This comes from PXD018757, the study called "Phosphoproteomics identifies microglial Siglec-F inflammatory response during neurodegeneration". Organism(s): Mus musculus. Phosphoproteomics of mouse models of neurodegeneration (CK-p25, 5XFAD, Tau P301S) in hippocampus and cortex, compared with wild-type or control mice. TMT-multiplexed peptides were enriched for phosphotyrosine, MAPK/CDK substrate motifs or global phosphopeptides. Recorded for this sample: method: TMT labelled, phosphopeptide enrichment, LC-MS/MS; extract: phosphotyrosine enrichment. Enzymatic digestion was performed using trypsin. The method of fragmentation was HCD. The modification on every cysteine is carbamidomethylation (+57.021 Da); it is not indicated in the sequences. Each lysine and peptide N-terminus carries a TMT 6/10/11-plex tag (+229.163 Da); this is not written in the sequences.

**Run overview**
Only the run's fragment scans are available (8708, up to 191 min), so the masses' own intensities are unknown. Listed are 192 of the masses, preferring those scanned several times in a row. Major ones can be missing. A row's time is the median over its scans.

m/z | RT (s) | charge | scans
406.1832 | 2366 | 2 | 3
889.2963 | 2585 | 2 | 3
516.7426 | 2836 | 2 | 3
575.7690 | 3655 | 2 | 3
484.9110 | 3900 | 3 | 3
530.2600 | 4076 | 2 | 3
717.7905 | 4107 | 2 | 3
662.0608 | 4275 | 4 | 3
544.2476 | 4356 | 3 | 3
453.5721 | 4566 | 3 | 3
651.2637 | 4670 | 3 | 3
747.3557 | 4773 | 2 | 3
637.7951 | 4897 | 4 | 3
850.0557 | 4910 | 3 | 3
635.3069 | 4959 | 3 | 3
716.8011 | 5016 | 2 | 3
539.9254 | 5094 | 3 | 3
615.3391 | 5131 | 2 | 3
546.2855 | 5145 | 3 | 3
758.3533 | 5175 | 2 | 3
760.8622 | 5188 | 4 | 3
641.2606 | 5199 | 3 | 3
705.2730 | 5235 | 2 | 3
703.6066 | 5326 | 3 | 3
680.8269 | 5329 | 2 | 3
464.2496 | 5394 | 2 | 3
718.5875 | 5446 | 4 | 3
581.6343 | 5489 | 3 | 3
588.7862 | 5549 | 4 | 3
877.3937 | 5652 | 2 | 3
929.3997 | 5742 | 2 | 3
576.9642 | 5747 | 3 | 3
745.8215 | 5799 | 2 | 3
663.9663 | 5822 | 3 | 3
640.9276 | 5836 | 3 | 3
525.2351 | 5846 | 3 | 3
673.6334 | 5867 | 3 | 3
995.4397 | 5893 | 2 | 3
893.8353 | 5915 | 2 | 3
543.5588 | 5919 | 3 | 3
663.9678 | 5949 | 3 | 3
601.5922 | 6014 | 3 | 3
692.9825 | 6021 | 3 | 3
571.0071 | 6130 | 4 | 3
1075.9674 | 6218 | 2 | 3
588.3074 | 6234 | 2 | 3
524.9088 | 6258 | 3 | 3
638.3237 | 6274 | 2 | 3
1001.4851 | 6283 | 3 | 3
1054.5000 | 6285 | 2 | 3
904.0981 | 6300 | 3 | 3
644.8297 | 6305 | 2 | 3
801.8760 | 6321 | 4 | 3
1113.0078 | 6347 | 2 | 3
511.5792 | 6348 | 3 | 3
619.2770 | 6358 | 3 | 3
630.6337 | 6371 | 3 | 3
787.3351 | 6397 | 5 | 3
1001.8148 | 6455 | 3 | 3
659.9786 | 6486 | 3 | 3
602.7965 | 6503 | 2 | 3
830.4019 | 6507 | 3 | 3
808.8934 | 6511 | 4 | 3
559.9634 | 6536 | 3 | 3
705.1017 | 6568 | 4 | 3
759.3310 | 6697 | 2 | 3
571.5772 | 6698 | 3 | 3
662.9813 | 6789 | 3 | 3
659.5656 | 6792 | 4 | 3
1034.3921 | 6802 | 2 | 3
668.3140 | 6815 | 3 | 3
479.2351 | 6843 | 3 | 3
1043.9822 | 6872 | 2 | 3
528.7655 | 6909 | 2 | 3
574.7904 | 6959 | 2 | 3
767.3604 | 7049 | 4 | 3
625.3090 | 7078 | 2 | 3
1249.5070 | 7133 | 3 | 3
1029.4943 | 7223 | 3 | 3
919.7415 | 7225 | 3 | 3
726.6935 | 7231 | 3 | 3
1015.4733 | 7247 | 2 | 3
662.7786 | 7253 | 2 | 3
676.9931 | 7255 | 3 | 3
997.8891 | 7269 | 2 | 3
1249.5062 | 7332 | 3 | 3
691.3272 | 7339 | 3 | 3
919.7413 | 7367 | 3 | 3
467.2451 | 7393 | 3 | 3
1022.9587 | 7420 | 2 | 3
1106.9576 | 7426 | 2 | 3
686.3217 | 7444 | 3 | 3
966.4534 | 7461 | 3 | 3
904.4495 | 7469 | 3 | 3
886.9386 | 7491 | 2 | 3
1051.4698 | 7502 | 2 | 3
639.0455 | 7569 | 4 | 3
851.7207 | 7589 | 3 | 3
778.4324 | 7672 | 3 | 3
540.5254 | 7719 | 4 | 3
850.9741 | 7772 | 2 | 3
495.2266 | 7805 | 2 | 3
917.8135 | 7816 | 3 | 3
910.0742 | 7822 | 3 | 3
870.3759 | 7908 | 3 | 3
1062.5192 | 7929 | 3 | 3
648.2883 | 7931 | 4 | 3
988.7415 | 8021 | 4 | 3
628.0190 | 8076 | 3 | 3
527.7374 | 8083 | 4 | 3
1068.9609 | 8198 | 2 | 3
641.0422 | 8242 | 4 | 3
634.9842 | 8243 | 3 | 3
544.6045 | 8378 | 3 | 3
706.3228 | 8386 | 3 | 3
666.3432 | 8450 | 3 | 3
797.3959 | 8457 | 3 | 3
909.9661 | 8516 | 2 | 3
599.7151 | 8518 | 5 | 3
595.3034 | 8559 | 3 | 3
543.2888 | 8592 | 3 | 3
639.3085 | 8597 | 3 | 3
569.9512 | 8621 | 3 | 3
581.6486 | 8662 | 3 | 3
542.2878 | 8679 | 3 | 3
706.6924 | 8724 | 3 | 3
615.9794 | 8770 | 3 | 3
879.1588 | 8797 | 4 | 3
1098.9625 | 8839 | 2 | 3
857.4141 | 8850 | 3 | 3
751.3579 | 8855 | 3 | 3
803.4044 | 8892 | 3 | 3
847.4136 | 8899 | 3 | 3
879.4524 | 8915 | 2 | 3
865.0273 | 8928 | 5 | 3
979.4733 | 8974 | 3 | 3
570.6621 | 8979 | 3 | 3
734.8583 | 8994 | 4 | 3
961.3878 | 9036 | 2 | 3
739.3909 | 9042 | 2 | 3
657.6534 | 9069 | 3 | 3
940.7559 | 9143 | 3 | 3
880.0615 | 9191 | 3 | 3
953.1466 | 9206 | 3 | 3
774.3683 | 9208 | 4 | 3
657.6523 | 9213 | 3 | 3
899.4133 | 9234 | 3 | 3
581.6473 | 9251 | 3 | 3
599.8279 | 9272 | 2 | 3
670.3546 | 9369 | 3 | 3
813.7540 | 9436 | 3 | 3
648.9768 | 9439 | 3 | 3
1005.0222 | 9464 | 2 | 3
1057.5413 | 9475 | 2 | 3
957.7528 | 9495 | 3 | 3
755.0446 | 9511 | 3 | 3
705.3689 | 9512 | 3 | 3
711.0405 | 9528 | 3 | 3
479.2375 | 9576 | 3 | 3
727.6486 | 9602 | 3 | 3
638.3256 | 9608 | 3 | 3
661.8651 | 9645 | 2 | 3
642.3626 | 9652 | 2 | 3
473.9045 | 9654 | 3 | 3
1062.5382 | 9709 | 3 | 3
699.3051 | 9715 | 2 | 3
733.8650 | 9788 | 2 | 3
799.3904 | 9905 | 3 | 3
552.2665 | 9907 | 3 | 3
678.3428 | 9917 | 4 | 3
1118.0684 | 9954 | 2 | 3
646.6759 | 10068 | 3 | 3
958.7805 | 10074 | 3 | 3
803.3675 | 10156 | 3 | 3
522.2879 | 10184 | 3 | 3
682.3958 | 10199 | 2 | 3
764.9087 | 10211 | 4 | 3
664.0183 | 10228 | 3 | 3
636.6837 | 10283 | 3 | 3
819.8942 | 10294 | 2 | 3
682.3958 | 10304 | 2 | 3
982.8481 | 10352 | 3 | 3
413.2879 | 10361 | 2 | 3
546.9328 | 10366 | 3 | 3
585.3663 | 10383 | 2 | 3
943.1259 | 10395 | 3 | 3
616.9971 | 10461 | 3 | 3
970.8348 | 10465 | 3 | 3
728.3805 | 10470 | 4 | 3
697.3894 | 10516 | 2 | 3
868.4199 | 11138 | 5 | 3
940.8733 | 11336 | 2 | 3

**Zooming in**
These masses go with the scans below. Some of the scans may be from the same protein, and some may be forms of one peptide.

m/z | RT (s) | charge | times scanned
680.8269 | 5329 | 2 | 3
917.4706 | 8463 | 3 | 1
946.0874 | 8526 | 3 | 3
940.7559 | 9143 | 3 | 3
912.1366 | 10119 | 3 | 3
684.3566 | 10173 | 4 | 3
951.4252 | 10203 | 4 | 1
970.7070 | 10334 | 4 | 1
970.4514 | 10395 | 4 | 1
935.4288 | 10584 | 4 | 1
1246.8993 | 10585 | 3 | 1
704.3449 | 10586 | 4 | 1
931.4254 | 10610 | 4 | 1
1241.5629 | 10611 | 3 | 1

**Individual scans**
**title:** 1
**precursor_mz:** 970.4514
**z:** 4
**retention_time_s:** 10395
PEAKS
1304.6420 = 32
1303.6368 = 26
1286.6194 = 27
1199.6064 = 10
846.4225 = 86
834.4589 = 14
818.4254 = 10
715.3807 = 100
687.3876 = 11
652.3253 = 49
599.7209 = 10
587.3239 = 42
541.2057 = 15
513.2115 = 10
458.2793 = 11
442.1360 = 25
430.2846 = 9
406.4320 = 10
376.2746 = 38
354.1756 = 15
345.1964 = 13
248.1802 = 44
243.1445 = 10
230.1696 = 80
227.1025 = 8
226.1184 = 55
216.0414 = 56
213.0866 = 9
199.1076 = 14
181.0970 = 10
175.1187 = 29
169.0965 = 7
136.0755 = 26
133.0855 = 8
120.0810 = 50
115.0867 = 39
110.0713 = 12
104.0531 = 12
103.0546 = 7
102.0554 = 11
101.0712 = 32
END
Peptide: DIEQMPQQPTY[+79.9663]VQALFDFDPQEDGELGFRR 80%; DIEQMPQQPT[+79.9663]YVQALFDFDPQEDGELGFRR 5%
Localization is not certain.
Source protein: Growth factor receptor-bound protein 2 (Grb2, Q60631)
Fragment matches, taking the likeliest candidate:
* 715.3807 = b4+
* 846.4225 = b5+
* 230.1696 = cleaved tag
* 216.0414 = imm Y(ph)
* 226.1184 = internal-PQ
* 120.0810 = imm F
* 652.3253 = y11++
* 587.3239 = b3+
* 101.0712 = imm Q
* 1304.6420 = y11+ M+1
* 175.1187 = y1+
* 1286.6194 = y11-NH3+
* 136.0755 = imm Y
* 1303.6368 = y11+
* 442.1360 = internal-PTY[+79.9663]
* 354.1756 = internal-PQQ
* 541.2057 = internal-PTY[+79.9663]V
* 834.4589 = y7+
* 199.1076 = internal-PT
* 345.1964 = b1+
* 104.0531 = imm M
* 102.0554 = imm E
* 687.3876 = a4+
* 458.2793 = b2+
* 181.0970 = internal-PT-H2O
* 818.4254 = a5+
* 213.0866 = internal-DP
* 430.2846 = a2+

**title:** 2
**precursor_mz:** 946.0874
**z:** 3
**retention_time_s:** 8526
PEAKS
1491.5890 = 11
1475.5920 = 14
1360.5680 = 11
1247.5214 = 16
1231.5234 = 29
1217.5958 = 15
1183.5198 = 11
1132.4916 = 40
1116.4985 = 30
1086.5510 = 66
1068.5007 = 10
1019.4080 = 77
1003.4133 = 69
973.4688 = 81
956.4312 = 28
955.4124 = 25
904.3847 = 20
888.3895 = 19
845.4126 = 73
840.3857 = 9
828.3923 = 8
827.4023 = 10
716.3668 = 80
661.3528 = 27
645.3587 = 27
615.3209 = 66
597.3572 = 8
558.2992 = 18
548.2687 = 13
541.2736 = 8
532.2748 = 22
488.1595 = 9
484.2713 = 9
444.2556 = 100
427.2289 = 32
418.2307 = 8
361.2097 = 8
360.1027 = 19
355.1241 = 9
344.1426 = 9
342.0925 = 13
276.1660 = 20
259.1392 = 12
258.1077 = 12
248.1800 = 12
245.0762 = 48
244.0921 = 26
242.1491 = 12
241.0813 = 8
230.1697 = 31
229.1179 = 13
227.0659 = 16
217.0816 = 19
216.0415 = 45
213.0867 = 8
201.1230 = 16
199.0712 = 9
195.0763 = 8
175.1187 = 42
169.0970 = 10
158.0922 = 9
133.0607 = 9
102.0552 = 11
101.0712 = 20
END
Peptide: MGNLY[+79.9663]DIDEDQM[+15.9949]LQETGNPATR 98%
Source protein: Glutamate receptor ionotropic, NMDA 2A (Grin2a, P35436)
Fragment matches:
* 444.2556 = y4+
* 973.4688 = y9+
* 716.3668 = y7+
* 845.4126 = y8+
* 1003.4133 = b6+
* 615.3209 = y6+
* 1086.5510 = y10+
* 245.0762 = internal-DE
* 216.0415 = imm Y(ph)
* 175.1187 = y1+
* 427.2289 = y4-NH3+
* 230.1697 = cleaved tag
* 1116.4985 = b7+
* 1231.5234 = b8+
* 645.3587 = b4+
* 244.0921 = internal-DQ
* 532.2748 = b3+
* 276.1660 = y2+
* 101.0712 = imm Q
* 217.0816 = internal-DE-CO
* 360.1027 = internal-DED
* 888.3895 = b5+
* 558.2992 = y5+
* 227.0659 = internal-DE-H2O
* 201.1230 = internal-DI-CO
* 1475.5920 = b10+
* 229.1179 = internal-DI
* 342.0925 = internal-DED-H2O
* 242.1491 = internal-LQ
* 259.1392 = y2-NH3+
* 258.1077 = internal-QE
* 1360.5680 = b9+
* 102.0552 = imm E
* 169.0970 = internal-PA
* 827.4023 = y8-H2O+
* 344.1426 = internal-DID
* 158.0922 = y1-NH3+
* 488.1595 = internal-DEDQ
* 418.2307 = b2+
* 361.2097 = b1+
* 541.2736 = y5-NH3+

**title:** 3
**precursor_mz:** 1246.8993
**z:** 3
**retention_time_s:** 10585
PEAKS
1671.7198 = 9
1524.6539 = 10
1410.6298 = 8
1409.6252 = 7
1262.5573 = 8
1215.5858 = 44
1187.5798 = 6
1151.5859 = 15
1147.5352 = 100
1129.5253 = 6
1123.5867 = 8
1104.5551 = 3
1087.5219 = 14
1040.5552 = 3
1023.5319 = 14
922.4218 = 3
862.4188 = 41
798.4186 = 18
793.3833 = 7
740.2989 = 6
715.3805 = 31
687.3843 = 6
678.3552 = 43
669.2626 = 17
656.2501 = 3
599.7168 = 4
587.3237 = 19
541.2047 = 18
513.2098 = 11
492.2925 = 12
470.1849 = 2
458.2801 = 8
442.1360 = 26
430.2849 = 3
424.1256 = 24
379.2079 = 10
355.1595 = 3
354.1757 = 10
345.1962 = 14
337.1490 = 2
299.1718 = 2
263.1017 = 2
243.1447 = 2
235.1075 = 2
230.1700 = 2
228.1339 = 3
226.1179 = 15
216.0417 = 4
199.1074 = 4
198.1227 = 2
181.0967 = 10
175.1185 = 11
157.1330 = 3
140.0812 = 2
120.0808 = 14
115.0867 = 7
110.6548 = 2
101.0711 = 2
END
Peptide: DIEQM[+15.9949]PQQPTY[+79.9663]VQALFDFDPQEDGELGFR 85%; DIEQM[+15.9949]PQQPT[+79.9663]YVQALFDFDPQEDGELGFR 10%
Localization is not certain.
Source protein: Growth factor receptor-bound protein 2 (Grb2, Q60631)
Fragment matches, taking the likeliest candidate:
* 1147.5352 = y10+
* 1215.5858 = b8+
* 678.3552 = y6+
* 862.4188 = b5+
* 715.3805 = b4+
* 442.1360 = internal-PTY[+79.9663]
* 424.1256 = internal-PTY[+79.9663]-H2O
* 587.3237 = b3+
* 541.2047 = internal-PTY[+79.9663]V
* 798.4186 = b5-CH4SO+
* 669.2626 = internal-PTY[+79.9663]VQ
* 226.1179 = internal-PQ
* 1151.5859 = b8-CH4SO+
* 120.0808 = imm F
* 1087.5219 = b7+
* 345.1962 = b1+
* 1023.5319 = b7-CH4SO+
* 492.2925 = y4+
* 175.1185 = y1+
* 1524.6539 = y13+
* 379.2079 = y3+
* 354.1757 = internal-PQQ
* 181.0967 = internal-PT-H2O
* 1671.7198 = y14+
* 458.2801 = b2+
* 1262.5573 = y11+
* 1410.6298 = y12+ M+1
* 1409.6252 = y12+
* 793.3833 = y7+
* 1129.5253 = y10-H2O+
* 740.2989 = internal-PTY[+79.9663]VQA
* 687.3843 = a4+
* 199.1074 = internal-PT
* 216.0417 = imm Y(ph)
* 355.1595 = internal-PQE
* 430.2849 = a2+
* 656.2501 = internal-PQEDGE
* 922.4218 = y8+
* 228.1339 = internal-VQ
* 263.1017 = internal-FD
* 101.0711 = imm Q
* 337.1490 = internal-PQE-H2O
* 299.1718 = internal-VQA
* 230.1700 = cleaved tag
* 470.1849 = internal-DPQE
* 198.1227 = internal-PQ-CO
* 235.1075 = internal-FD-CO

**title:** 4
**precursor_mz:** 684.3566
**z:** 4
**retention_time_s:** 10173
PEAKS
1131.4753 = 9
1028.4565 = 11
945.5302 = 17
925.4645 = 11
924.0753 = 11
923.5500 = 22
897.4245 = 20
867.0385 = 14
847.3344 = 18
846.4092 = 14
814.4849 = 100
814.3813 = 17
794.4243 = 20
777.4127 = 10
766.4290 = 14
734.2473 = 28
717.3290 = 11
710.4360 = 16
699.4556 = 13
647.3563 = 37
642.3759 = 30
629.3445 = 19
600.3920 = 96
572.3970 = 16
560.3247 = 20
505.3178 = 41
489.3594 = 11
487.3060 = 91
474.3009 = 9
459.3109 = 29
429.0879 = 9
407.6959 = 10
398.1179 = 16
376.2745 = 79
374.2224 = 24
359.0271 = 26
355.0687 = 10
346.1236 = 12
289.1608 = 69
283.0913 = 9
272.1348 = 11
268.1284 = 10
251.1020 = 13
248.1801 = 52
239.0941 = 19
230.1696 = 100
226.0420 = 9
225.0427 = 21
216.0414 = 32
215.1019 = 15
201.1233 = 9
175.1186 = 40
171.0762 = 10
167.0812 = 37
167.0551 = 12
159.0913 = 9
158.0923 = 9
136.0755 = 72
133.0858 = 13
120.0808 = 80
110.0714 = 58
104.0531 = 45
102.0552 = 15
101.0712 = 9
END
Peptide: GSLIVDMVSDKGNLIY[+79.9663]SDNR 99%
Source protein: Glutamate receptor ionotropic, NMDA 2A (Grin2a, P35436)
Fragment matches:
* 230.1696 = cleaved tag
* 814.4849 = b6+
* 600.3920 = b4+
* 487.3060 = b3+
* 136.0755 = imm Y
* 289.1608 = y2+
* 104.0531 = imm M
* 175.1186 = y1+
* 216.0414 = imm Y(ph)
* 459.3109 = a3+
* 734.2473 = y5+
* 374.2224 = b2+
* 560.3247 = internal-SDK
* 847.3344 = y6+
* 945.5302 = b7+
* 572.3970 = a4+
* 699.4556 = b5+
* 272.1348 = y2-NH3+
* 158.0923 = y1-NH3+
* 1131.4753 = y9+

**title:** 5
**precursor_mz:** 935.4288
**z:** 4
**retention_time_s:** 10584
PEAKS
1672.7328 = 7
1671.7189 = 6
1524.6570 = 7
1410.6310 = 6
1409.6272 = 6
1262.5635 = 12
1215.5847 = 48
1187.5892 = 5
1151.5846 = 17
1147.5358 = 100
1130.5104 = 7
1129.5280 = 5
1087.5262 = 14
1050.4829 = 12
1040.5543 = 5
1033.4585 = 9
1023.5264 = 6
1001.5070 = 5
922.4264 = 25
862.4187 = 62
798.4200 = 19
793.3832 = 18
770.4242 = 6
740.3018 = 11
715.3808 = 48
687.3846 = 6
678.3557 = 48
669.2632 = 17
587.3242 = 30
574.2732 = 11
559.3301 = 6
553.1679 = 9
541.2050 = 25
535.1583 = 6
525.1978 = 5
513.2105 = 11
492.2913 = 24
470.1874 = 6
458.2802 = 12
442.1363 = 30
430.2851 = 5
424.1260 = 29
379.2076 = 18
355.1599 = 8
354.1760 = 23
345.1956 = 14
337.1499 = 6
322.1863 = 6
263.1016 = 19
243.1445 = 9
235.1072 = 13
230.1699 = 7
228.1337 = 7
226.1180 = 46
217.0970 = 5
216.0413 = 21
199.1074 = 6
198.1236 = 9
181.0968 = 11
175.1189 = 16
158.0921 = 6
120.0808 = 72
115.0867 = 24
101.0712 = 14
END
The same neutral mass as scan 3, in a different charge state and at about the same time. Recurring here: scan 3's y6+, y7+, y8+, y10+, y11+, y12+, y13+ and y14+.
Peptide: DIEQM[+15.9949]PQQPTY[+79.9663]VQALFDFDPQEDGELGFR 65%; DIEQM[+15.9949]PQQPT[+79.9663]YVQALFDFDPQEDGELGFR 35%
Localization is not certain.
Source protein: Growth factor receptor-bound protein 2 (Grb2, Q60631)
Fragment matches, taking the likeliest candidate:
* 1147.5358 = y10+
* 120.0808 = imm F
* 862.4187 = b5+
* 678.3557 = y6+
* 1215.5847 = b8+
* 715.3808 = b4+
* 226.1180 = internal-PQ
* 587.3242 = b3+
* 442.1363 = internal-PTY[+79.9663]
* 424.1260 = internal-PTY[+79.9663]-H2O
* 541.2050 = internal-PTY[+79.9663]V
* 922.4264 = y8+
* 492.2913 = y4+
* 354.1760 = internal-PQQ
* 216.0413 = imm Y(ph)
* 798.4200 = b5-CH4SO+
* 263.1016 = internal-FD
* 379.2076 = y3+
* 793.3832 = y7+
* 669.2632 = internal-PTY[+79.9663]VQ
* 1151.5846 = b8-CH4SO+
* 175.1189 = y1+
* 101.0712 = imm Q
* 1087.5262 = b7+
* 345.1956 = b1+
* 235.1072 = internal-FD-CO
* 1050.4829 = y9+
* 458.2802 = b2+
* 1262.5635 = y11+
* 740.3018 = internal-PTY[+79.9663]VQA
* 181.0968 = internal-PT-H2O
* 574.2732 = y10++
* 1033.4585 = y9-NH3+
* 198.1236 = internal-PQ-CO
* 355.1599 = internal-PQE
* 228.1337 = internal-VQ
* 1672.7328 = y14+ M+1
* 230.1699 = cleaved tag
* 1524.6570 = y13+
* 1130.5104 = y10-NH3+
* 687.3846 = a4+
* 337.1499 = internal-PQE-H2O
* 158.0921 = y1-NH3+
* 1671.7189 = y14+
* 1023.5264 = b7-CH4SO+
* 559.3301 = a3+
* 199.1074 = internal-PT
* 1410.6310 = y12+ M+1
* 470.1874 = internal-DPQE
* 1409.6272 = y12+
* 322.1863 = y2+
* 1129.5280 = y10-H2O+
* 1187.5892 = a8+
* 525.1978 = internal-FDFD
* 430.2851 = a2+

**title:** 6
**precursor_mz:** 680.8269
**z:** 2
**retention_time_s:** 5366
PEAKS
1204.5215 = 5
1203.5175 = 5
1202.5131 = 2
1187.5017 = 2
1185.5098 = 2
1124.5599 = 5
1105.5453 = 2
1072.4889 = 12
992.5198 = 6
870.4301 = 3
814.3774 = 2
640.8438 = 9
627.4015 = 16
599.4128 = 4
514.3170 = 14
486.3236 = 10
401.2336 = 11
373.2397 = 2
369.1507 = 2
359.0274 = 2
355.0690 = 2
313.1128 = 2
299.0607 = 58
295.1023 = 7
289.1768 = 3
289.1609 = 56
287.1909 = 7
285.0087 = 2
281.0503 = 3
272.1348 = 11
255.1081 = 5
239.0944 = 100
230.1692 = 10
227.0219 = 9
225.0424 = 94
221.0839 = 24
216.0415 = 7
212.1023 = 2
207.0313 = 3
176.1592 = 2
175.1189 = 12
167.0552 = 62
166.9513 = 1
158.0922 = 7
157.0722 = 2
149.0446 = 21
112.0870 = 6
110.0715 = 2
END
Peptide: GNLIY[+79.9663]SDNR 99%
Source protein: Glutamate receptor ionotropic, NMDA 2A (Grin2a, P35436)
Fragment matches:
* 289.1609 = y2+
* 627.4015 = b4+
* 514.3170 = b3+
* 175.1189 = y1+
* 1072.4889 = b7+
* 272.1348 = y2-NH3+
* 401.2336 = b2+
* 230.1692 = cleaved tag
* 486.3236 = a3+
* 216.0415 = imm Y(ph)
* 158.0922 = y1-NH3+
* 287.1909 = b1+
* 112.0870 = imm R-NH3
* 870.4301 = b5+
* 373.2397 = a2+

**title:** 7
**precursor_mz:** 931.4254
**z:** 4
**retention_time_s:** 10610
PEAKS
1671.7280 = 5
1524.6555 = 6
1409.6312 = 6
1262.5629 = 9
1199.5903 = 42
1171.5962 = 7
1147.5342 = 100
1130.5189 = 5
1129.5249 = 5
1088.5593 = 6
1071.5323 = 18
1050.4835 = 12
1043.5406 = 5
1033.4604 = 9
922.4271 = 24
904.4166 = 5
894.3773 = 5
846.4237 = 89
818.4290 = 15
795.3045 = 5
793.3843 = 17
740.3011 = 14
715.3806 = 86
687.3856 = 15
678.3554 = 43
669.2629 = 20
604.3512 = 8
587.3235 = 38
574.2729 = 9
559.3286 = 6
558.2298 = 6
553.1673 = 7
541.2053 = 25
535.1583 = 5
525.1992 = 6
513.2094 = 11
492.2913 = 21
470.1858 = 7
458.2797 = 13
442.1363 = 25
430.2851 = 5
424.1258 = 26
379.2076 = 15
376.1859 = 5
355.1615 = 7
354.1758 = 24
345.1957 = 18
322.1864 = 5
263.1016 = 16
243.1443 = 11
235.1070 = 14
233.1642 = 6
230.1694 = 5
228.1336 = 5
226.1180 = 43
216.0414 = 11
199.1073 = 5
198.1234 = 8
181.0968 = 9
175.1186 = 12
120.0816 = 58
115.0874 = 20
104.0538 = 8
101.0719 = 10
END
Against scan 3, this peptide measures about 16.00 Da lighter. Recurring here: that scan's y6+, y7+, y8+, y10+, y11+, y12+, y13+ and y14+. Shifted by that mass: that scan's b5+ to 846.4237, b7+ to 1071.5323, b8+ to 1199.5903.
Peptide: DIEQMPQQPTY[+79.9663]VQALFDFDPQEDGELGFR 65%; DIEQMPQQPT[+79.9663]YVQALFDFDPQEDGELGFR 35%
Localization is not certain.
Source protein: Growth factor receptor-bound protein 2 (Grb2, Q60631)
Fragment matches, taking the likeliest candidate:
* 1147.5342 = y10+
* 846.4237 = b5+
* 715.3806 = b4+
* 120.0816 = imm F
* 678.3554 = y6+
* 226.1180 = internal-PQ
* 1199.5903 = b8+
* 587.3235 = b3+
* 424.1258 = internal-PTY[+79.9663]-H2O
* 442.1363 = internal-PTY[+79.9663]
* 541.2053 = internal-PTY[+79.9663]V
* 922.4271 = y8+
* 354.1758 = internal-PQQ
* 492.2913 = y4+
* 669.2629 = internal-PTY[+79.9663]VQ
* 345.1957 = b1+
* 1071.5323 = b7+
* 793.3843 = y7+
* 263.1016 = internal-FD
* 379.2076 = y3+
* 818.4290 = a5+
* 687.3856 = a4+
* 740.3011 = internal-PTY[+79.9663]VQA
* 235.1070 = internal-FD-CO
* 458.2797 = b2+
* 175.1186 = y1+
* 1050.4835 = y9+
* 216.0414 = imm Y(ph)
* 101.0719 = imm Q
* 1262.5629 = y11+
* 574.2729 = y10++
* 181.0968 = internal-PT-H2O
* 1033.4604 = y9-NH3+
* 198.1234 = internal-PQ-CO
* 104.0538 = imm M
* 470.1858 = internal-DPQE
* 355.1615 = internal-PQE
* 1171.5962 = a8+
* 525.1992 = internal-FDFD
* 1409.6312 = y12+
* 1524.6555 = y13+
* 559.3286 = a3+
* 228.1336 = internal-VQ
* 230.1694 = cleaved tag
* 1130.5189 = y10-NH3+
* 430.2851 = a2+
* 1129.5249 = y10-H2O+
* 376.1859 = internal-LFD
* 795.3045 = internal-PQQPTY[+79.9663]
* 1671.7280 = y14+
* 904.4166 = y8-H2O+
* 199.1073 = internal-PT
* 1043.5406 = a7+
* 322.1864 = y2+

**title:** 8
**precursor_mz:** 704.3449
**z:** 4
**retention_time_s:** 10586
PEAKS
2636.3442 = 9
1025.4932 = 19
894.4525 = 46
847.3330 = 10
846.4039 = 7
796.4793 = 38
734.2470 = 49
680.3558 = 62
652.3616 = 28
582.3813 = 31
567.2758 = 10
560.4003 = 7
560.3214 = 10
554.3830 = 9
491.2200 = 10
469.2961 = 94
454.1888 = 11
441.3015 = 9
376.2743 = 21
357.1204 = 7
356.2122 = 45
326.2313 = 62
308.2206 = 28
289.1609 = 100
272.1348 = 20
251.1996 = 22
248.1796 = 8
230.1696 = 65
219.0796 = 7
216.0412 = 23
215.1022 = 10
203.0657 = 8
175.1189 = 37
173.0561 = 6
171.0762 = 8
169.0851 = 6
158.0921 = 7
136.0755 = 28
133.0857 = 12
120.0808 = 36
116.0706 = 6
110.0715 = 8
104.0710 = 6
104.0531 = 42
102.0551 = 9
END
Relative to scan 4, this peptide measures about 79.95 Da heavier. The peaks in common include that scan's y1+, y2+, y5+ and y6+. Shifted by that mass: scan 4's b4+ to 680.3558, b6+ to 894.4525, b7+ to 1025.4932.
Peptide: GS[+79.9663]LIVDMVSDKGNLIY[+79.9663]SDNR 99%
Source protein: Glutamate receptor ionotropic, NMDA 2A (Grin2a, P35436)
Fragment matches:
* 289.1609 = y2+
* 469.2961 = b3-H3PO4+
* 230.1696 = cleaved tag
* 680.3558 = b4+
* 734.2470 = y5+
* 894.4525 = b6+
* 356.2122 = b2-H3PO4+
* 104.0531 = imm M
* 796.4793 = b6-H3PO4+
* 175.1189 = y1+
* 582.3813 = b4-H3PO4+
* 652.3616 = a4+
* 136.0755 = imm Y
* 216.0412 = imm Y(ph)
* 272.1348 = y2-NH3+
* 1025.4932 = b7+
* 454.1888 = b2+
* 215.1022 = internal-VD
* 847.3330 = y6+
* 491.2200 = y4+
* 567.2758 = b3+
* 560.3214 = internal-SDK
* 203.0657 = internal-SD
* 158.0921 = y1-NH3+
* 357.1204 = internal-IY[+79.9663]

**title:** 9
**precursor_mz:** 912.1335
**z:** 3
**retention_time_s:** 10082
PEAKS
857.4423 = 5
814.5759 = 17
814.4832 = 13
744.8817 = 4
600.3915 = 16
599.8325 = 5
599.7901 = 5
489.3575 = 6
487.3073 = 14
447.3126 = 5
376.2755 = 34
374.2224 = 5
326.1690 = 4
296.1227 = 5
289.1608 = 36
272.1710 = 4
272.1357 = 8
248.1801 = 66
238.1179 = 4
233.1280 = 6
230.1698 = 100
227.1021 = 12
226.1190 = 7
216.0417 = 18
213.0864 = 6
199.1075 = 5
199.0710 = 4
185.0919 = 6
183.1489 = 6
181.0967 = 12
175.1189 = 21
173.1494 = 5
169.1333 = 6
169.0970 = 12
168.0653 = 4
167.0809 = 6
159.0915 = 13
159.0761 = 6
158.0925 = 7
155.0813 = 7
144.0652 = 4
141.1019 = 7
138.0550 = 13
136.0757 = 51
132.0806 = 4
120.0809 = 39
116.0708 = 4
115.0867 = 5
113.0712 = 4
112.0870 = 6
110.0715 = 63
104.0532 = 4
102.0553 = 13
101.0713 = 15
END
The same neutral mass as scan 4, at another charge, but 2 min earlier. Shared peaks include scan 4's b2+, b3+, b4+, b6+, y1+ and y2+.
Peptide: GSLIVDMVSDKGNLIY[+79.9663]SDNR 80%; GSLIVDMVSDKGNLIYS[+79.9663]DNR 5%
Localization is not certain.
Source protein: Glutamate receptor ionotropic, NMDA 2A (Grin2a, P35436)
Fragment matches, taking the likeliest candidate:
* 230.1698 = cleaved tag
* 136.0757 = imm Y
* 289.1608 = y2+
* 175.1189 = y1+
* 216.0417 = imm Y(ph)
* 600.3915 = b4+
* 487.3073 = b3+
* 814.4832 = b6+
* 272.1357 = y2-NH3+
* 158.0925 = y1-NH3+
* 112.0870 = imm R-NH3
* 374.2224 = b2+
* 744.8817 = y10++
* 104.0532 = imm M

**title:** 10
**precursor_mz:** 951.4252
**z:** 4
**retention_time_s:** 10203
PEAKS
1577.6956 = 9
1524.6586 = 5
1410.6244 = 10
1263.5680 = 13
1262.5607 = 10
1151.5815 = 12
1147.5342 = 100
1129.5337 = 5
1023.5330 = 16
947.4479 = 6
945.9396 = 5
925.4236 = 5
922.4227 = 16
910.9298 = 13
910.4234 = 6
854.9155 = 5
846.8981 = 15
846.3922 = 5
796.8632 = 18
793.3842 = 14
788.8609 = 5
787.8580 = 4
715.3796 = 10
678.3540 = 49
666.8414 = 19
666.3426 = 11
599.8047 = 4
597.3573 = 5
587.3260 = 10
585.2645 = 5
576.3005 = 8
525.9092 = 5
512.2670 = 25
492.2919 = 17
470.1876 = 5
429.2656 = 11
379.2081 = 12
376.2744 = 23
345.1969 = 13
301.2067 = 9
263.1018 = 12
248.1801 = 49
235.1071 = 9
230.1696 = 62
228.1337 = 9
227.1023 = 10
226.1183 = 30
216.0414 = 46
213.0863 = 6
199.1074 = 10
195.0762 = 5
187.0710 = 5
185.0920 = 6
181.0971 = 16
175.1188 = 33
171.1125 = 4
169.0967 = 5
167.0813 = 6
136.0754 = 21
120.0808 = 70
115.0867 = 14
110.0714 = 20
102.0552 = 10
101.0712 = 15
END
Compared with scan 3, this peptide measures about 64.00 Da heavier. Recurring here: scan 3's y3+, y4+, y6+, y7+, y8+, y10+, y11+ and y13+.
Peptide: DIEQMPQQPT[+79.9663]Y[+79.9663]VQALFDFDPQEDGELGFR 90%
Source protein: Growth factor receptor-bound protein 2 (Grb2, Q60631)
Fragment matches:
* 1147.5342 = y10+
* 120.0808 = imm F
* 230.1696 = cleaved tag
* 678.3540 = y6+
* 216.0414 = imm Y(ph)
* 175.1188 = y1+
* 136.0754 = imm Y
* 492.2919 = y4+
* 922.4227 = y8+
* 101.0712 = imm Q
* 793.3842 = y7+
* 345.1969 = b1+
* 1263.5680 = y11+ M+1
* 379.2081 = y3+
* 715.3796 = b4+
* 102.0552 = imm E
* 587.3260 = b3+
* 1262.5607 = y11+
* 1524.6586 = y13+
* 470.1876 = internal-DPQE
* 1129.5337 = y10-H2O+

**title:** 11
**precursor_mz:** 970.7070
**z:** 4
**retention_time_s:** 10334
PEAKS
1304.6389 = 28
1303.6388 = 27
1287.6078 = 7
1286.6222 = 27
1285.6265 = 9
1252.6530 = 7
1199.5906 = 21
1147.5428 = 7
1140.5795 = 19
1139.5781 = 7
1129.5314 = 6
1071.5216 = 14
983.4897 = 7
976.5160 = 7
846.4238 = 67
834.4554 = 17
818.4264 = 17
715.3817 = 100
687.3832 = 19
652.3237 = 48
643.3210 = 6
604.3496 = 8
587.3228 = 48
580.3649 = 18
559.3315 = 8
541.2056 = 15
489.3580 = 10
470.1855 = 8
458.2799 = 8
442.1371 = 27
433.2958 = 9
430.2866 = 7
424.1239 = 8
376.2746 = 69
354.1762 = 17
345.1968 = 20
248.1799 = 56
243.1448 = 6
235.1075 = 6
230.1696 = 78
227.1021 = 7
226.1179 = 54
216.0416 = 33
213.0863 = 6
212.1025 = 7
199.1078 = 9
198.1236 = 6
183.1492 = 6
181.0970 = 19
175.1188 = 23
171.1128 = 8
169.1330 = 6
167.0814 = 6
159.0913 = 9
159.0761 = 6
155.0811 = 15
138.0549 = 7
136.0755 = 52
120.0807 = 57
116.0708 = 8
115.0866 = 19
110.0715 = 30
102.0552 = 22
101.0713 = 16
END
Peptide: DIEQMPQQPTY[+79.9663]VQALFDFDPQEDGELGFRR selected as M+1 80%; DIEQMPQQPT[+79.9663]YVQALFDFDPQEDGELGFRR selected as M+1 10%
Localization is not certain.
Source protein: Growth factor receptor-bound protein 2 (Grb2, Q60631)
Fragment matches, taking the likeliest candidate:
* 715.3817 = b4+
* 230.1696 = cleaved tag
* 846.4238 = b5+
* 120.0807 = imm F
* 226.1179 = internal-PQ
* 136.0755 = imm Y
* 652.3237 = y11++
* 587.3228 = b3+
* 216.0416 = imm Y(ph)
* 1304.6389 = y11+ M+1
* 442.1371 = internal-PTY[+79.9663]
* 1303.6388 = y11+
* 1286.6222 = y11-NH3+
* 175.1188 = y1+
* 102.0552 = imm E
* 1199.5906 = b8+
* 345.1968 = b1+
* 181.0970 = internal-PT-H2O
* 687.3832 = a4+
* 834.4554 = y7+
* 818.4264 = a5+
* 354.1762 = internal-PQQ
* 101.0713 = imm Q
* 541.2056 = internal-PTY[+79.9663]V
* 199.1078 = internal-PT
* 1285.6265 = y11-H2O+
* 470.1855 = internal-DPQE
* 458.2799 = b2+
* 424.1239 = internal-PTY[+79.9663]-H2O
* 171.1128 = internal-LG
* 559.3315 = a3+
* 430.2866 = a2+
* 213.0863 = internal-DP
* 198.1236 = internal-PQ-CO
* 643.3210 = y11-H2O++

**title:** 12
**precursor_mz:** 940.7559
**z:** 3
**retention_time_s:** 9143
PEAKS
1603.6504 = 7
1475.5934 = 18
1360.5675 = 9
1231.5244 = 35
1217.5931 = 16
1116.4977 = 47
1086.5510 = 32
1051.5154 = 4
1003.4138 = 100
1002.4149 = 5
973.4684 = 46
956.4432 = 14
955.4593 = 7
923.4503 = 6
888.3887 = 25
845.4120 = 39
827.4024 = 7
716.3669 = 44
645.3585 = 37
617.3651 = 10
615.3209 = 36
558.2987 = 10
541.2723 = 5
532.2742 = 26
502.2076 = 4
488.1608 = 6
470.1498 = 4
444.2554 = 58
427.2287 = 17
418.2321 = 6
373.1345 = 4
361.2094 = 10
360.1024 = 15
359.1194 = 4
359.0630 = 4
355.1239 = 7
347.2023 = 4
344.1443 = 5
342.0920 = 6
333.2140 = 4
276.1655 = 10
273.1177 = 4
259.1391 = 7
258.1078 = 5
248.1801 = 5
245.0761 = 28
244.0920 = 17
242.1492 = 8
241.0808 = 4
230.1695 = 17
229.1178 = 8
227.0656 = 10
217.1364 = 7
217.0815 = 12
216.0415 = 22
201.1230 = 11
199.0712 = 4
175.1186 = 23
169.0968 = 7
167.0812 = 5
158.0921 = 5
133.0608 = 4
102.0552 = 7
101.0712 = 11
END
Against scan 2, this peptide measures about 15.99 Da lighter. Shared peaks include scan 2's y2+, y4+, y5+, y6+, y7+, y8+, y9+ and y10+.
Peptide: MGNLY[+79.9663]DIDEDQMLQETGNPATR 99%
Source protein: Glutamate receptor ionotropic, NMDA 2A (Grin2a, P35436)
Fragment matches:
* 1003.4138 = b6+
* 444.2554 = y4+
* 1116.4977 = b7+
* 973.4684 = y9+
* 716.3669 = y7+
* 845.4120 = y8+
* 645.3585 = b4+
* 615.3209 = y6+
* 1231.5244 = b8+
* 1086.5510 = y10+
* 245.0761 = internal-DE
* 532.2742 = b3+
* 888.3887 = b5+
* 175.1186 = y1+
* 216.0415 = imm Y(ph)
* 1475.5934 = b10+
* 244.0920 = internal-DQ
* 427.2287 = y4-NH3+
* 230.1695 = cleaved tag
* 1217.5931 = y11+
* 360.1024 = internal-DED
* 956.4432 = y9-NH3+
* 217.0815 = internal-DE-CO
* 201.1230 = internal-DI-CO
* 101.0712 = imm Q
* 617.3651 = a4+
* 361.2094 = b1+
* 227.0656 = internal-DE-H2O
* 276.1655 = y2+
* 558.2987 = y5+
* 1360.5675 = b9+
* 229.1178 = internal-DI
* 242.1492 = internal-LQ
* 355.1239 = internal-EDQ-H2O
* 1603.6504 = b11+
* 102.0552 = imm E
* 169.0968 = internal-PA
* 827.4024 = y8-H2O+
* 955.4593 = y9-H2O+
* 259.1391 = y2-NH3+
* 418.2321 = b2+
* 488.1608 = internal-DEDQ
* 342.0920 = internal-DED-H2O
* 258.1078 = internal-QE
* 344.1443 = internal-DID
* 541.2723 = y5-NH3+
* 158.0921 = y1-NH3+
* 359.0630 = internal-Y[+79.9663]D
* 333.2140 = a1+
* 273.1177 = internal-TGN
* 373.1345 = internal-EDQ
* 347.2023 = y3+

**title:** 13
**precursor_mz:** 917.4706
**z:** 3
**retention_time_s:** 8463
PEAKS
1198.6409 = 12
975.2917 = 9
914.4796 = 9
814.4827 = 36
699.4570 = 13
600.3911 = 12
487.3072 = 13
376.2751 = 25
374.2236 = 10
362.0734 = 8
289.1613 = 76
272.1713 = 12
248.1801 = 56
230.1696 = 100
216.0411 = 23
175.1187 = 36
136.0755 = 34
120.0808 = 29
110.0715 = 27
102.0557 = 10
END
Compared with scan 4, this peptide measures about 15.99 Da heavier. The peaks in common include scan 4's b2+, b3+, b4+, b5+, b6+, y1+ and y2+.
Peptide: GSLIVDM[+15.9949]VSDKGNLIY[+79.9663]SDNR 65%; GSLIVDM[+15.9949]VSDKGNLIYS[+79.9663]DNR 15%; GSLIVDM[+15.9949]VS[+79.9663]DKGNLIYSDNR 10%
Localization is not certain.
Source protein: Glutamate receptor ionotropic, NMDA 2A (Grin2a, P35436)
Fragment matches, taking the likeliest candidate:
* 230.1696 = cleaved tag
* 289.1613 = y2+
* 814.4827 = b6+
* 175.1187 = y1+
* 136.0755 = imm Y
* 216.0411 = imm Y(ph)
* 699.4570 = b5+
* 487.3072 = b3+
* 600.3911 = b4+
* 374.2236 = b2+

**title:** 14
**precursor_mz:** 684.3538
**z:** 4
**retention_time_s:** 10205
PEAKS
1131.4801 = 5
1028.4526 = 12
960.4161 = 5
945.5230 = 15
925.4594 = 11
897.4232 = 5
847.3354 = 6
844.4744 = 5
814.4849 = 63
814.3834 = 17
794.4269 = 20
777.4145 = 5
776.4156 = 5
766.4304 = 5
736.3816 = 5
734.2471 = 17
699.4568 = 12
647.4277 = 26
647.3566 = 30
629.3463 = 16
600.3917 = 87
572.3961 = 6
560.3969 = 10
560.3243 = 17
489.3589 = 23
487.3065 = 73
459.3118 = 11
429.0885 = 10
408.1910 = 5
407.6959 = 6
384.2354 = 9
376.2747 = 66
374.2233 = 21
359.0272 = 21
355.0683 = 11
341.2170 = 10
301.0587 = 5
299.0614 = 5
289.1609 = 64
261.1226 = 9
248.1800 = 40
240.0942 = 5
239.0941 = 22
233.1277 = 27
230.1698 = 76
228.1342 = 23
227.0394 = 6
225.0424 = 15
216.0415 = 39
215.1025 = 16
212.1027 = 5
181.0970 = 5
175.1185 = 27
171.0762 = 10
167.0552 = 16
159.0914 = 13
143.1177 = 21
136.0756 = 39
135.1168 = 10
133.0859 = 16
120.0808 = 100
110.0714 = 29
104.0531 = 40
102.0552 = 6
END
The same precursor as scan 4. Shared peaks include that scan's b5+, b6+, b7+, y1+, y2+, y5+, y6+ and y9+.
Peptide: GSLIVDMVSDKGNLIY[+79.9663]SDNR 99%
Source protein: Glutamate receptor ionotropic, NMDA 2A (Grin2a, P35436)
Fragment matches:
* 600.3917 = b4+
* 230.1698 = cleaved tag
* 487.3065 = b3+
* 289.1609 = y2+
* 814.4849 = b6+
* 104.0531 = imm M
* 216.0415 = imm Y(ph)
* 136.0756 = imm Y
* 175.1185 = y1+
* 374.2233 = b2+
* 560.3243 = internal-SDK
* 734.2471 = y5+
* 945.5230 = b7+
* 699.4568 = b5+
* 459.3118 = a3+
* 341.2170 = internal-NLI
* 847.3354 = y6+
* 572.3961 = a4+
* 960.4161 = y7+
* 1131.4801 = y9+

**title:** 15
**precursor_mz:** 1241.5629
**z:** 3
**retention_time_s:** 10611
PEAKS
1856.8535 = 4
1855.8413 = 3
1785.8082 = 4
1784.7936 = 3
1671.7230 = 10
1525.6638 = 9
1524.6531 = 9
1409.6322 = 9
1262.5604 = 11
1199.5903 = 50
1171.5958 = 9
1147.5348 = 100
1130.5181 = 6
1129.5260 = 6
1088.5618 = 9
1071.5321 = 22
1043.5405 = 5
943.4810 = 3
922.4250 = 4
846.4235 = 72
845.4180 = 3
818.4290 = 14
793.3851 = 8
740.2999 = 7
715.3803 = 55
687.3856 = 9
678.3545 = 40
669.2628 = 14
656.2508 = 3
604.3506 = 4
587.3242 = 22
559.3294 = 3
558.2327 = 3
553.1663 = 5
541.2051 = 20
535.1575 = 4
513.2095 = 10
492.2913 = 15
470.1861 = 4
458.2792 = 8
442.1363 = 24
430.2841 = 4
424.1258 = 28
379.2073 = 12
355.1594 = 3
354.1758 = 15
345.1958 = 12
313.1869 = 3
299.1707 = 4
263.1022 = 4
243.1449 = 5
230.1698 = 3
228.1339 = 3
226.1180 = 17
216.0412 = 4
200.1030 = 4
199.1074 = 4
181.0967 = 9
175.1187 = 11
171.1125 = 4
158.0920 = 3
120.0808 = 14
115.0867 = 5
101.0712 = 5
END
Relative to scan 10, this peptide measures about 80.00 Da lighter. Recurring here: scan 10's y3+, y4+, y6+, y7+, y8+, y10+, y11+ and y13+.
Peptide: DIEQMPQQPTY[+79.9663]VQALFDFDPQEDGELGFR 85%; DIEQMPQQPT[+79.9663]YVQALFDFDPQEDGELGFR 10%
Localization is not certain.
Source protein: Growth factor receptor-bound protein 2 (Grb2, Q60631)
Fragment matches, taking the likeliest candidate:
* 1147.5348 = y10+
* 846.4235 = b5+
* 715.3803 = b4+
* 1199.5903 = b8+
* 678.3545 = y6+
* 424.1258 = internal-PTY[+79.9663]-H2O
* 442.1363 = internal-PTY[+79.9663]
* 587.3242 = b3+
* 1071.5321 = b7+
* 541.2051 = internal-PTY[+79.9663]V
* 226.1180 = internal-PQ
* 492.2913 = y4+
* 354.1758 = internal-PQQ
* 669.2628 = internal-PTY[+79.9663]VQ
* 818.4290 = a5+
* 120.0808 = imm F
* 379.2073 = y3+
* 345.1958 = b1+
* 1262.5604 = y11+
* 175.1187 = y1+
* 1671.7230 = y14+
* 181.0967 = internal-PT-H2O
* 1409.6322 = y12+
* 1171.5958 = a8+
* 1525.6638 = y13+ M+1
* 687.3856 = a4+
* 1524.6531 = y13+
* 458.2792 = b2+
* 793.3851 = y7+
* 740.2999 = internal-PTY[+79.9663]VQA
* 1130.5181 = y10-NH3+
* 1129.5260 = y10-H2O+
* 101.0712 = imm Q
* 1043.5405 = a7+
* 216.0412 = imm Y(ph)
* 1785.8082 = y15+ M+1
* 922.4250 = y8+
* 470.1861 = internal-DPQE
* 299.1707 = internal-VQA
* 430.2841 = a2+
* 263.1022 = internal-FD
* 1856.8535 = y16+ M+1
* 199.1074 = internal-PT
* 171.1125 = internal-LG
* 200.1030 = internal-QA
* 313.1869 = internal-QAL
* 355.1594 = internal-PQE
* 1784.7936 = y15+
* 943.4810 = b6+
* 559.3294 = a3+
* 158.0920 = y1-NH3+
* 228.1339 = internal-VQ
* 230.1698 = cleaved tag
* 1855.8413 = y16+
* 656.2508 = internal-PQEDGE

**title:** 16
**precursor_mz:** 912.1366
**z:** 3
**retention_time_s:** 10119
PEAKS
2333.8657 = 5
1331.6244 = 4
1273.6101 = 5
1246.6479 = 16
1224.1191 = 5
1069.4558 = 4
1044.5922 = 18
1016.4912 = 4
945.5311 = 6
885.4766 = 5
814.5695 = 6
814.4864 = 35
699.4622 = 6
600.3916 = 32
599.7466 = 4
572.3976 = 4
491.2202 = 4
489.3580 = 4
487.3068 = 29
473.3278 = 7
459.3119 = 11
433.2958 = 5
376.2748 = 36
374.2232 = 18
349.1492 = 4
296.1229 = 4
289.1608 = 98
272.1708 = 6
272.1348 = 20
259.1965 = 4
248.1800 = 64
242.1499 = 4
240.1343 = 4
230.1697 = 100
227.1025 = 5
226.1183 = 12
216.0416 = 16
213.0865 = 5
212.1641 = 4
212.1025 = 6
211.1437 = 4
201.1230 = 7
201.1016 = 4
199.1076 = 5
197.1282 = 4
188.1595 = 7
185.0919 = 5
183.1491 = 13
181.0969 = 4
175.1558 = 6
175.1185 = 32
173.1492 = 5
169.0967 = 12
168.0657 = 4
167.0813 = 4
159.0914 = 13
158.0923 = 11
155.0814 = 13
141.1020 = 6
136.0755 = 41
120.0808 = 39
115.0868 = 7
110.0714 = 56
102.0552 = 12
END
The same neutral mass as scan 14, in a different charge state. Recurring here: scan 14's b2+, b3+, b4+, b5+, b6+, b7+, y1+ and y2+.
Peptide: GSLIVDMVSDKGNLIY[+79.9663]SDNR 98%
Source protein: Glutamate receptor ionotropic, NMDA 2A (Grin2a, P35436)
Fragment matches:
* 230.1697 = cleaved tag
* 289.1608 = y2+
* 136.0755 = imm Y
* 814.4864 = b6+
* 600.3916 = b4+
* 175.1185 = y1+
* 487.3068 = b3+
* 272.1348 = y2-NH3+
* 374.2232 = b2+
* 1044.5922 = b8+
* 216.0416 = imm Y(ph)
* 1246.6479 = b10+
* 459.3119 = a3+
* 158.0923 = y1-NH3+
* 201.1230 = internal-SL
* 945.5311 = b7+
* 699.4622 = b5+
* 572.3976 = a4+
* 491.2202 = y4+
* 259.1965 = a1+

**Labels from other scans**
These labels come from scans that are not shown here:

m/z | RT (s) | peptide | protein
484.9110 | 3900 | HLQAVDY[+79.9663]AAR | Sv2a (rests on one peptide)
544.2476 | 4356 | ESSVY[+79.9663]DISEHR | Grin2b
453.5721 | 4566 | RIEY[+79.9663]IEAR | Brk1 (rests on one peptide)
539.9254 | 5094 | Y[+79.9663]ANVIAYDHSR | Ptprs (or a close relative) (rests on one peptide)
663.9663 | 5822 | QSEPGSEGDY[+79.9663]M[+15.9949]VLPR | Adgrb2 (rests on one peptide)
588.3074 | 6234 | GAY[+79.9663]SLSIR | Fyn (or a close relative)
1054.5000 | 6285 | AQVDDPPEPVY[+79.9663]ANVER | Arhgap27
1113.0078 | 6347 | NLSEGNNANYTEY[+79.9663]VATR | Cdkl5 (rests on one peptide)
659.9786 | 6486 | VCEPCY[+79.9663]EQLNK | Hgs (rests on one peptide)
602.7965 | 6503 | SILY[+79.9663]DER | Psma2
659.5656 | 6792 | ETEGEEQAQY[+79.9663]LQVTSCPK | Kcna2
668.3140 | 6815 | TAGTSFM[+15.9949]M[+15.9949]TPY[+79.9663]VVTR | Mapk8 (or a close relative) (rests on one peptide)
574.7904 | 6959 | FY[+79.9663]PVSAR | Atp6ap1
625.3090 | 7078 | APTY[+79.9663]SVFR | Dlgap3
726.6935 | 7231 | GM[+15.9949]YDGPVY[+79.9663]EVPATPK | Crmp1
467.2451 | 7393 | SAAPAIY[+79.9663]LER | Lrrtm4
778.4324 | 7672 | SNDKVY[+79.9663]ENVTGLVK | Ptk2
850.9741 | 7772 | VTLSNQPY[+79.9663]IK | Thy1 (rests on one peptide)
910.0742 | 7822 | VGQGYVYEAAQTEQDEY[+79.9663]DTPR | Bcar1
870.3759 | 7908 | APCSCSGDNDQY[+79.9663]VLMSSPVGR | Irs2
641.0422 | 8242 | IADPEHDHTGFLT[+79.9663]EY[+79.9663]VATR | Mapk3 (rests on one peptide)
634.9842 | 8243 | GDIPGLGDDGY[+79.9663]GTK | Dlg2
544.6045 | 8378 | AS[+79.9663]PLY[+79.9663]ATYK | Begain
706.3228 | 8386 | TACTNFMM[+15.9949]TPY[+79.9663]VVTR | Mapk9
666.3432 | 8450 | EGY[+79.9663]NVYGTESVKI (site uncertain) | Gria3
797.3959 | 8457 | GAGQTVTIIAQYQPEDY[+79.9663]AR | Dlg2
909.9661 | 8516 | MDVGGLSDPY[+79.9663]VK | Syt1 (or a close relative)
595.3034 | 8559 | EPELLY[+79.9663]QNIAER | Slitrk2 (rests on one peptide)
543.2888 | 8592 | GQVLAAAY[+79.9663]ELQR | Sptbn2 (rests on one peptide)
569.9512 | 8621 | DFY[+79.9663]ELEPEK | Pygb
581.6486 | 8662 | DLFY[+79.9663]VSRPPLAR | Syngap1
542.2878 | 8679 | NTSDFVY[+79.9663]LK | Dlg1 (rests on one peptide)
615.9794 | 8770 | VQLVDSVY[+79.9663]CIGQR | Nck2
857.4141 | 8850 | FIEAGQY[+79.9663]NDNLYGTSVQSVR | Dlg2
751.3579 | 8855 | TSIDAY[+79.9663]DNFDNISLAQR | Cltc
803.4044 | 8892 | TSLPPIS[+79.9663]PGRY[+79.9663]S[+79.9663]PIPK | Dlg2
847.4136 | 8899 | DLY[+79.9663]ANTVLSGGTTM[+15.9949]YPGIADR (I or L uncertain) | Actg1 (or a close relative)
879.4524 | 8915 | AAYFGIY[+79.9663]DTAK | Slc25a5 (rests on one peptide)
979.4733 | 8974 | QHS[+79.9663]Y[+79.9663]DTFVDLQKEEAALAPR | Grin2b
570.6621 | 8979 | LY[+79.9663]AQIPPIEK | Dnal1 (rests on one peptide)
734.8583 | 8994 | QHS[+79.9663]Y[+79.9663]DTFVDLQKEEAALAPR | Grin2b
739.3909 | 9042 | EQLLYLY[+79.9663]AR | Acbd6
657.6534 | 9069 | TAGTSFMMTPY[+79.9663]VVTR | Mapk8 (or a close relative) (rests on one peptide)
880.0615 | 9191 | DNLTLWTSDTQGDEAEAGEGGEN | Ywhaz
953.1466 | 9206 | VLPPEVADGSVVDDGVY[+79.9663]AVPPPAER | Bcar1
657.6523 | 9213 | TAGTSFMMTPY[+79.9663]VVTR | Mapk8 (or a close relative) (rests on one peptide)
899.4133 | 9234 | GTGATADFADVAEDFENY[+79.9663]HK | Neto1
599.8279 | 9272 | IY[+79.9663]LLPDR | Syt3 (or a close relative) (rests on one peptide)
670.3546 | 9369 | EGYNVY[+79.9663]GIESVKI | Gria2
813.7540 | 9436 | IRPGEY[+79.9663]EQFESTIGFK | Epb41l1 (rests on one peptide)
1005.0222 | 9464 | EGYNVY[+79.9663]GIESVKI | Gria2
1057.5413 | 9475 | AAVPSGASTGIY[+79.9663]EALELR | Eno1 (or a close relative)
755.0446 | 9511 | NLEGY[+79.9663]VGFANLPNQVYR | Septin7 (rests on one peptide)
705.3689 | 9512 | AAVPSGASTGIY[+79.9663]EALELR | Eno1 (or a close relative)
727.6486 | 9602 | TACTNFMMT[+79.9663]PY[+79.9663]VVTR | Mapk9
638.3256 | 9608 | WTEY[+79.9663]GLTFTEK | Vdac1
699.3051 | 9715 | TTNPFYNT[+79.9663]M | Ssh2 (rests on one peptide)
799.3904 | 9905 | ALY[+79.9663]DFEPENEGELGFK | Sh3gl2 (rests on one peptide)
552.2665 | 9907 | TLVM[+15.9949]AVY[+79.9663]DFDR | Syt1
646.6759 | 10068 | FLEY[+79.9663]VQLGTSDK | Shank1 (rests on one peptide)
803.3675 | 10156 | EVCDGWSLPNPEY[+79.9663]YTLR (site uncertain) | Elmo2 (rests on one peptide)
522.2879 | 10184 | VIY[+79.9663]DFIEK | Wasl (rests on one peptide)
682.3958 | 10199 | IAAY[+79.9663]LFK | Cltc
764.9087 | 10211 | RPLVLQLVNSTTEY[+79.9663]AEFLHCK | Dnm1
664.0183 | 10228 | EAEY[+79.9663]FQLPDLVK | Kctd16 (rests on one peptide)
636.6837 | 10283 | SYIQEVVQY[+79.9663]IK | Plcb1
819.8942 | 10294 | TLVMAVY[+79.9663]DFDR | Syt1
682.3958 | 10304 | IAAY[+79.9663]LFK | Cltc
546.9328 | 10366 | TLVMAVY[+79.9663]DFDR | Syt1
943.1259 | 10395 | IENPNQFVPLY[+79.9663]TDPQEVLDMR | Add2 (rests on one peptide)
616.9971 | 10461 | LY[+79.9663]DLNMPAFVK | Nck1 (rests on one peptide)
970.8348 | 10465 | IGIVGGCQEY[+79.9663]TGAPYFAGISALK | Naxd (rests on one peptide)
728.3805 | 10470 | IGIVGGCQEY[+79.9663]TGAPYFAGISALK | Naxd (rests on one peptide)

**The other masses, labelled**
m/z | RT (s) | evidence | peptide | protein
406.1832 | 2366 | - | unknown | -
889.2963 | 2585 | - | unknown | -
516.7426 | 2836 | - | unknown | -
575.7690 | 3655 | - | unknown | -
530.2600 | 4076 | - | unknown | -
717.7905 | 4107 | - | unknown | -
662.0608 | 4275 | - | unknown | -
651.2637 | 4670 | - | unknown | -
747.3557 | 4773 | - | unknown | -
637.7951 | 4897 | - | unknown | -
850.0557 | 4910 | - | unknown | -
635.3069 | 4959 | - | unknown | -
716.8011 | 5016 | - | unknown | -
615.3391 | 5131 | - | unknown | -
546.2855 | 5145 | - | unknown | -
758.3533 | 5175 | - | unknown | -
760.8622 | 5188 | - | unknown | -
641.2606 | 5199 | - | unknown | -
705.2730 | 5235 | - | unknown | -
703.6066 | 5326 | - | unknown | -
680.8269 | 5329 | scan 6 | GNLIY[+79.9663]SDNR | Grin2a
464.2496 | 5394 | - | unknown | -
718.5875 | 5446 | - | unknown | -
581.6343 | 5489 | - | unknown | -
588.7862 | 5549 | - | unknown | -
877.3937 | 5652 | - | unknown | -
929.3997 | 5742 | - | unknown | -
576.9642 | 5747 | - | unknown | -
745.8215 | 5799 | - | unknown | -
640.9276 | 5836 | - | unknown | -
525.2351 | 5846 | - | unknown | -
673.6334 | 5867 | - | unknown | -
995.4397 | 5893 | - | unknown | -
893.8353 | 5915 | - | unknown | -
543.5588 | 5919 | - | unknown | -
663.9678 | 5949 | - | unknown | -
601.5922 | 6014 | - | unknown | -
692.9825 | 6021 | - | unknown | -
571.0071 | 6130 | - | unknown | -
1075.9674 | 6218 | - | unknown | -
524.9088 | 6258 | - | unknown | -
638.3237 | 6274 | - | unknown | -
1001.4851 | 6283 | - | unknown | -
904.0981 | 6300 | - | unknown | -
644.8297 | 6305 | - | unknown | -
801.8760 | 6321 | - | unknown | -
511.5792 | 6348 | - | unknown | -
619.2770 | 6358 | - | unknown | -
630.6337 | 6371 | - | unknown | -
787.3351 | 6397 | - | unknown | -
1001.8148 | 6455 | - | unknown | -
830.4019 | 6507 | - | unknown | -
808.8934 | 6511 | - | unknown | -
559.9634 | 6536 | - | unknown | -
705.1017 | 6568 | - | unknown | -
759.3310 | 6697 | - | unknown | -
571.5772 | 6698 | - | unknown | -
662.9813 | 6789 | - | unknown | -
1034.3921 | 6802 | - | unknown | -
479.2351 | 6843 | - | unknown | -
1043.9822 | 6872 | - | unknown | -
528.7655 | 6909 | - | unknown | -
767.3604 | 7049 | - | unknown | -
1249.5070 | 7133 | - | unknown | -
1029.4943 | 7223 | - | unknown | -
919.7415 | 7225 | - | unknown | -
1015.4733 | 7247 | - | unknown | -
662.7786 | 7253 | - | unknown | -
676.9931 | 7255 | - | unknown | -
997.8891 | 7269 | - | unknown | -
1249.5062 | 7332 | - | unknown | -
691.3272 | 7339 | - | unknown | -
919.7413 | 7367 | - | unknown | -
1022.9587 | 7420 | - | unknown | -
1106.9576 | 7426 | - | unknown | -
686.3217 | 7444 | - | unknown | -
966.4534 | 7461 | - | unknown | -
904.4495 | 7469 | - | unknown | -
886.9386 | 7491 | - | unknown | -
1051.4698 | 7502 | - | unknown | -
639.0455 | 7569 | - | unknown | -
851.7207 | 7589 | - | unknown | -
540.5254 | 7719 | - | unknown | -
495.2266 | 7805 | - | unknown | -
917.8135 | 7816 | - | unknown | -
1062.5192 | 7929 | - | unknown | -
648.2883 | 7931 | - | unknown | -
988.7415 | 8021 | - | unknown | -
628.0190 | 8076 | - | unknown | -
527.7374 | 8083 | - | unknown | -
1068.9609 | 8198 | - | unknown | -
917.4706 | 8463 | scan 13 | GSLIVDM[+15.9949]VSDKGNLIY[+79.9663]SDNR (site uncertain) | Grin2a
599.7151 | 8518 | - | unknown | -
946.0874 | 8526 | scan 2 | MGNLY[+79.9663]DIDEDQM[+15.9949]LQETGNPATR | Grin2a
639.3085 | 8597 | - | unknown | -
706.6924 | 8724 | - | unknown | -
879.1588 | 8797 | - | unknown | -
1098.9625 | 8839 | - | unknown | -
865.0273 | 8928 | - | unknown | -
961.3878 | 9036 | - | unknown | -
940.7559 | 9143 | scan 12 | MGNLY[+79.9663]DIDEDQMLQETGNPATR | Grin2a
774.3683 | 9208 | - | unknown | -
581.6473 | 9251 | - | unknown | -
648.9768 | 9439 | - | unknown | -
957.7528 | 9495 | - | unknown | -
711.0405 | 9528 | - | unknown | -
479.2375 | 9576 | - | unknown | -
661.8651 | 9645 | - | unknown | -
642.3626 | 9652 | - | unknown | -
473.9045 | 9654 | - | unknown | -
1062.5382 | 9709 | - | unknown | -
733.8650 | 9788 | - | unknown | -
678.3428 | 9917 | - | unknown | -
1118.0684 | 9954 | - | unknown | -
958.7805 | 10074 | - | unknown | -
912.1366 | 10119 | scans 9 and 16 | GSLIVDMVSDKGNLIY[+79.9663]SDNR | Grin2a
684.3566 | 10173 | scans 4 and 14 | GSLIVDMVSDKGNLIY[+79.9663]SDNR | Grin2a
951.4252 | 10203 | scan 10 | DIEQMPQQPT[+79.9663]Y[+79.9663]VQALFDFDPQEDGELGFR | Grb2
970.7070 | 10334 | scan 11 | DIEQMPQQPTY[+79.9663]VQALFDFDPQEDGELGFRR selected as M+1 (site uncertain) | Grb2
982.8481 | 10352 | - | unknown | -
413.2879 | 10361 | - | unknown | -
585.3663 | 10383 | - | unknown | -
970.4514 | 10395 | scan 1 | DIEQMPQQPTY[+79.9663]VQALFDFDPQEDGELGFRR (site uncertain) | Grb2
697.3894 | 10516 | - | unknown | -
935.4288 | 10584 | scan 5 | DIEQM[+15.9949]PQQPTY[+79.9663]VQALFDFDPQEDGELGFR (site uncertain) | Grb2
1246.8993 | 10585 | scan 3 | DIEQM[+15.9949]PQQPTY[+79.9663]VQALFDFDPQEDGELGFR (site uncertain) | Grb2
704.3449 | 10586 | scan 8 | GS[+79.9663]LIVDMVSDKGNLIY[+79.9663]SDNR | Grin2a
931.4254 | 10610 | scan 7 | DIEQMPQQPTY[+79.9663]VQALFDFDPQEDGELGFR (site uncertain) | Grb2
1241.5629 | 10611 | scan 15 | DIEQMPQQPTY[+79.9663]VQALFDFDPQEDGELGFR (site uncertain) | Grb2
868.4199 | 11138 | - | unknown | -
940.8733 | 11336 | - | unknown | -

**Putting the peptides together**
- Scans 1, 3, 5, 7, 10, 11 and 15: 2 peptides of Growth factor receptor-bound protein 2 (Grb2, Q60631). These scans cover residues 150-179 of its 217 residues.
- Scans 2, 4, 6, 8, 9, 12, 13, 14 and 16: 3 peptides of Glutamate receptor ionotropic, NMDA 2A (Grin2a, P35436). These scans cover residues 928-947 and 1242-1263 of its 1464 residues.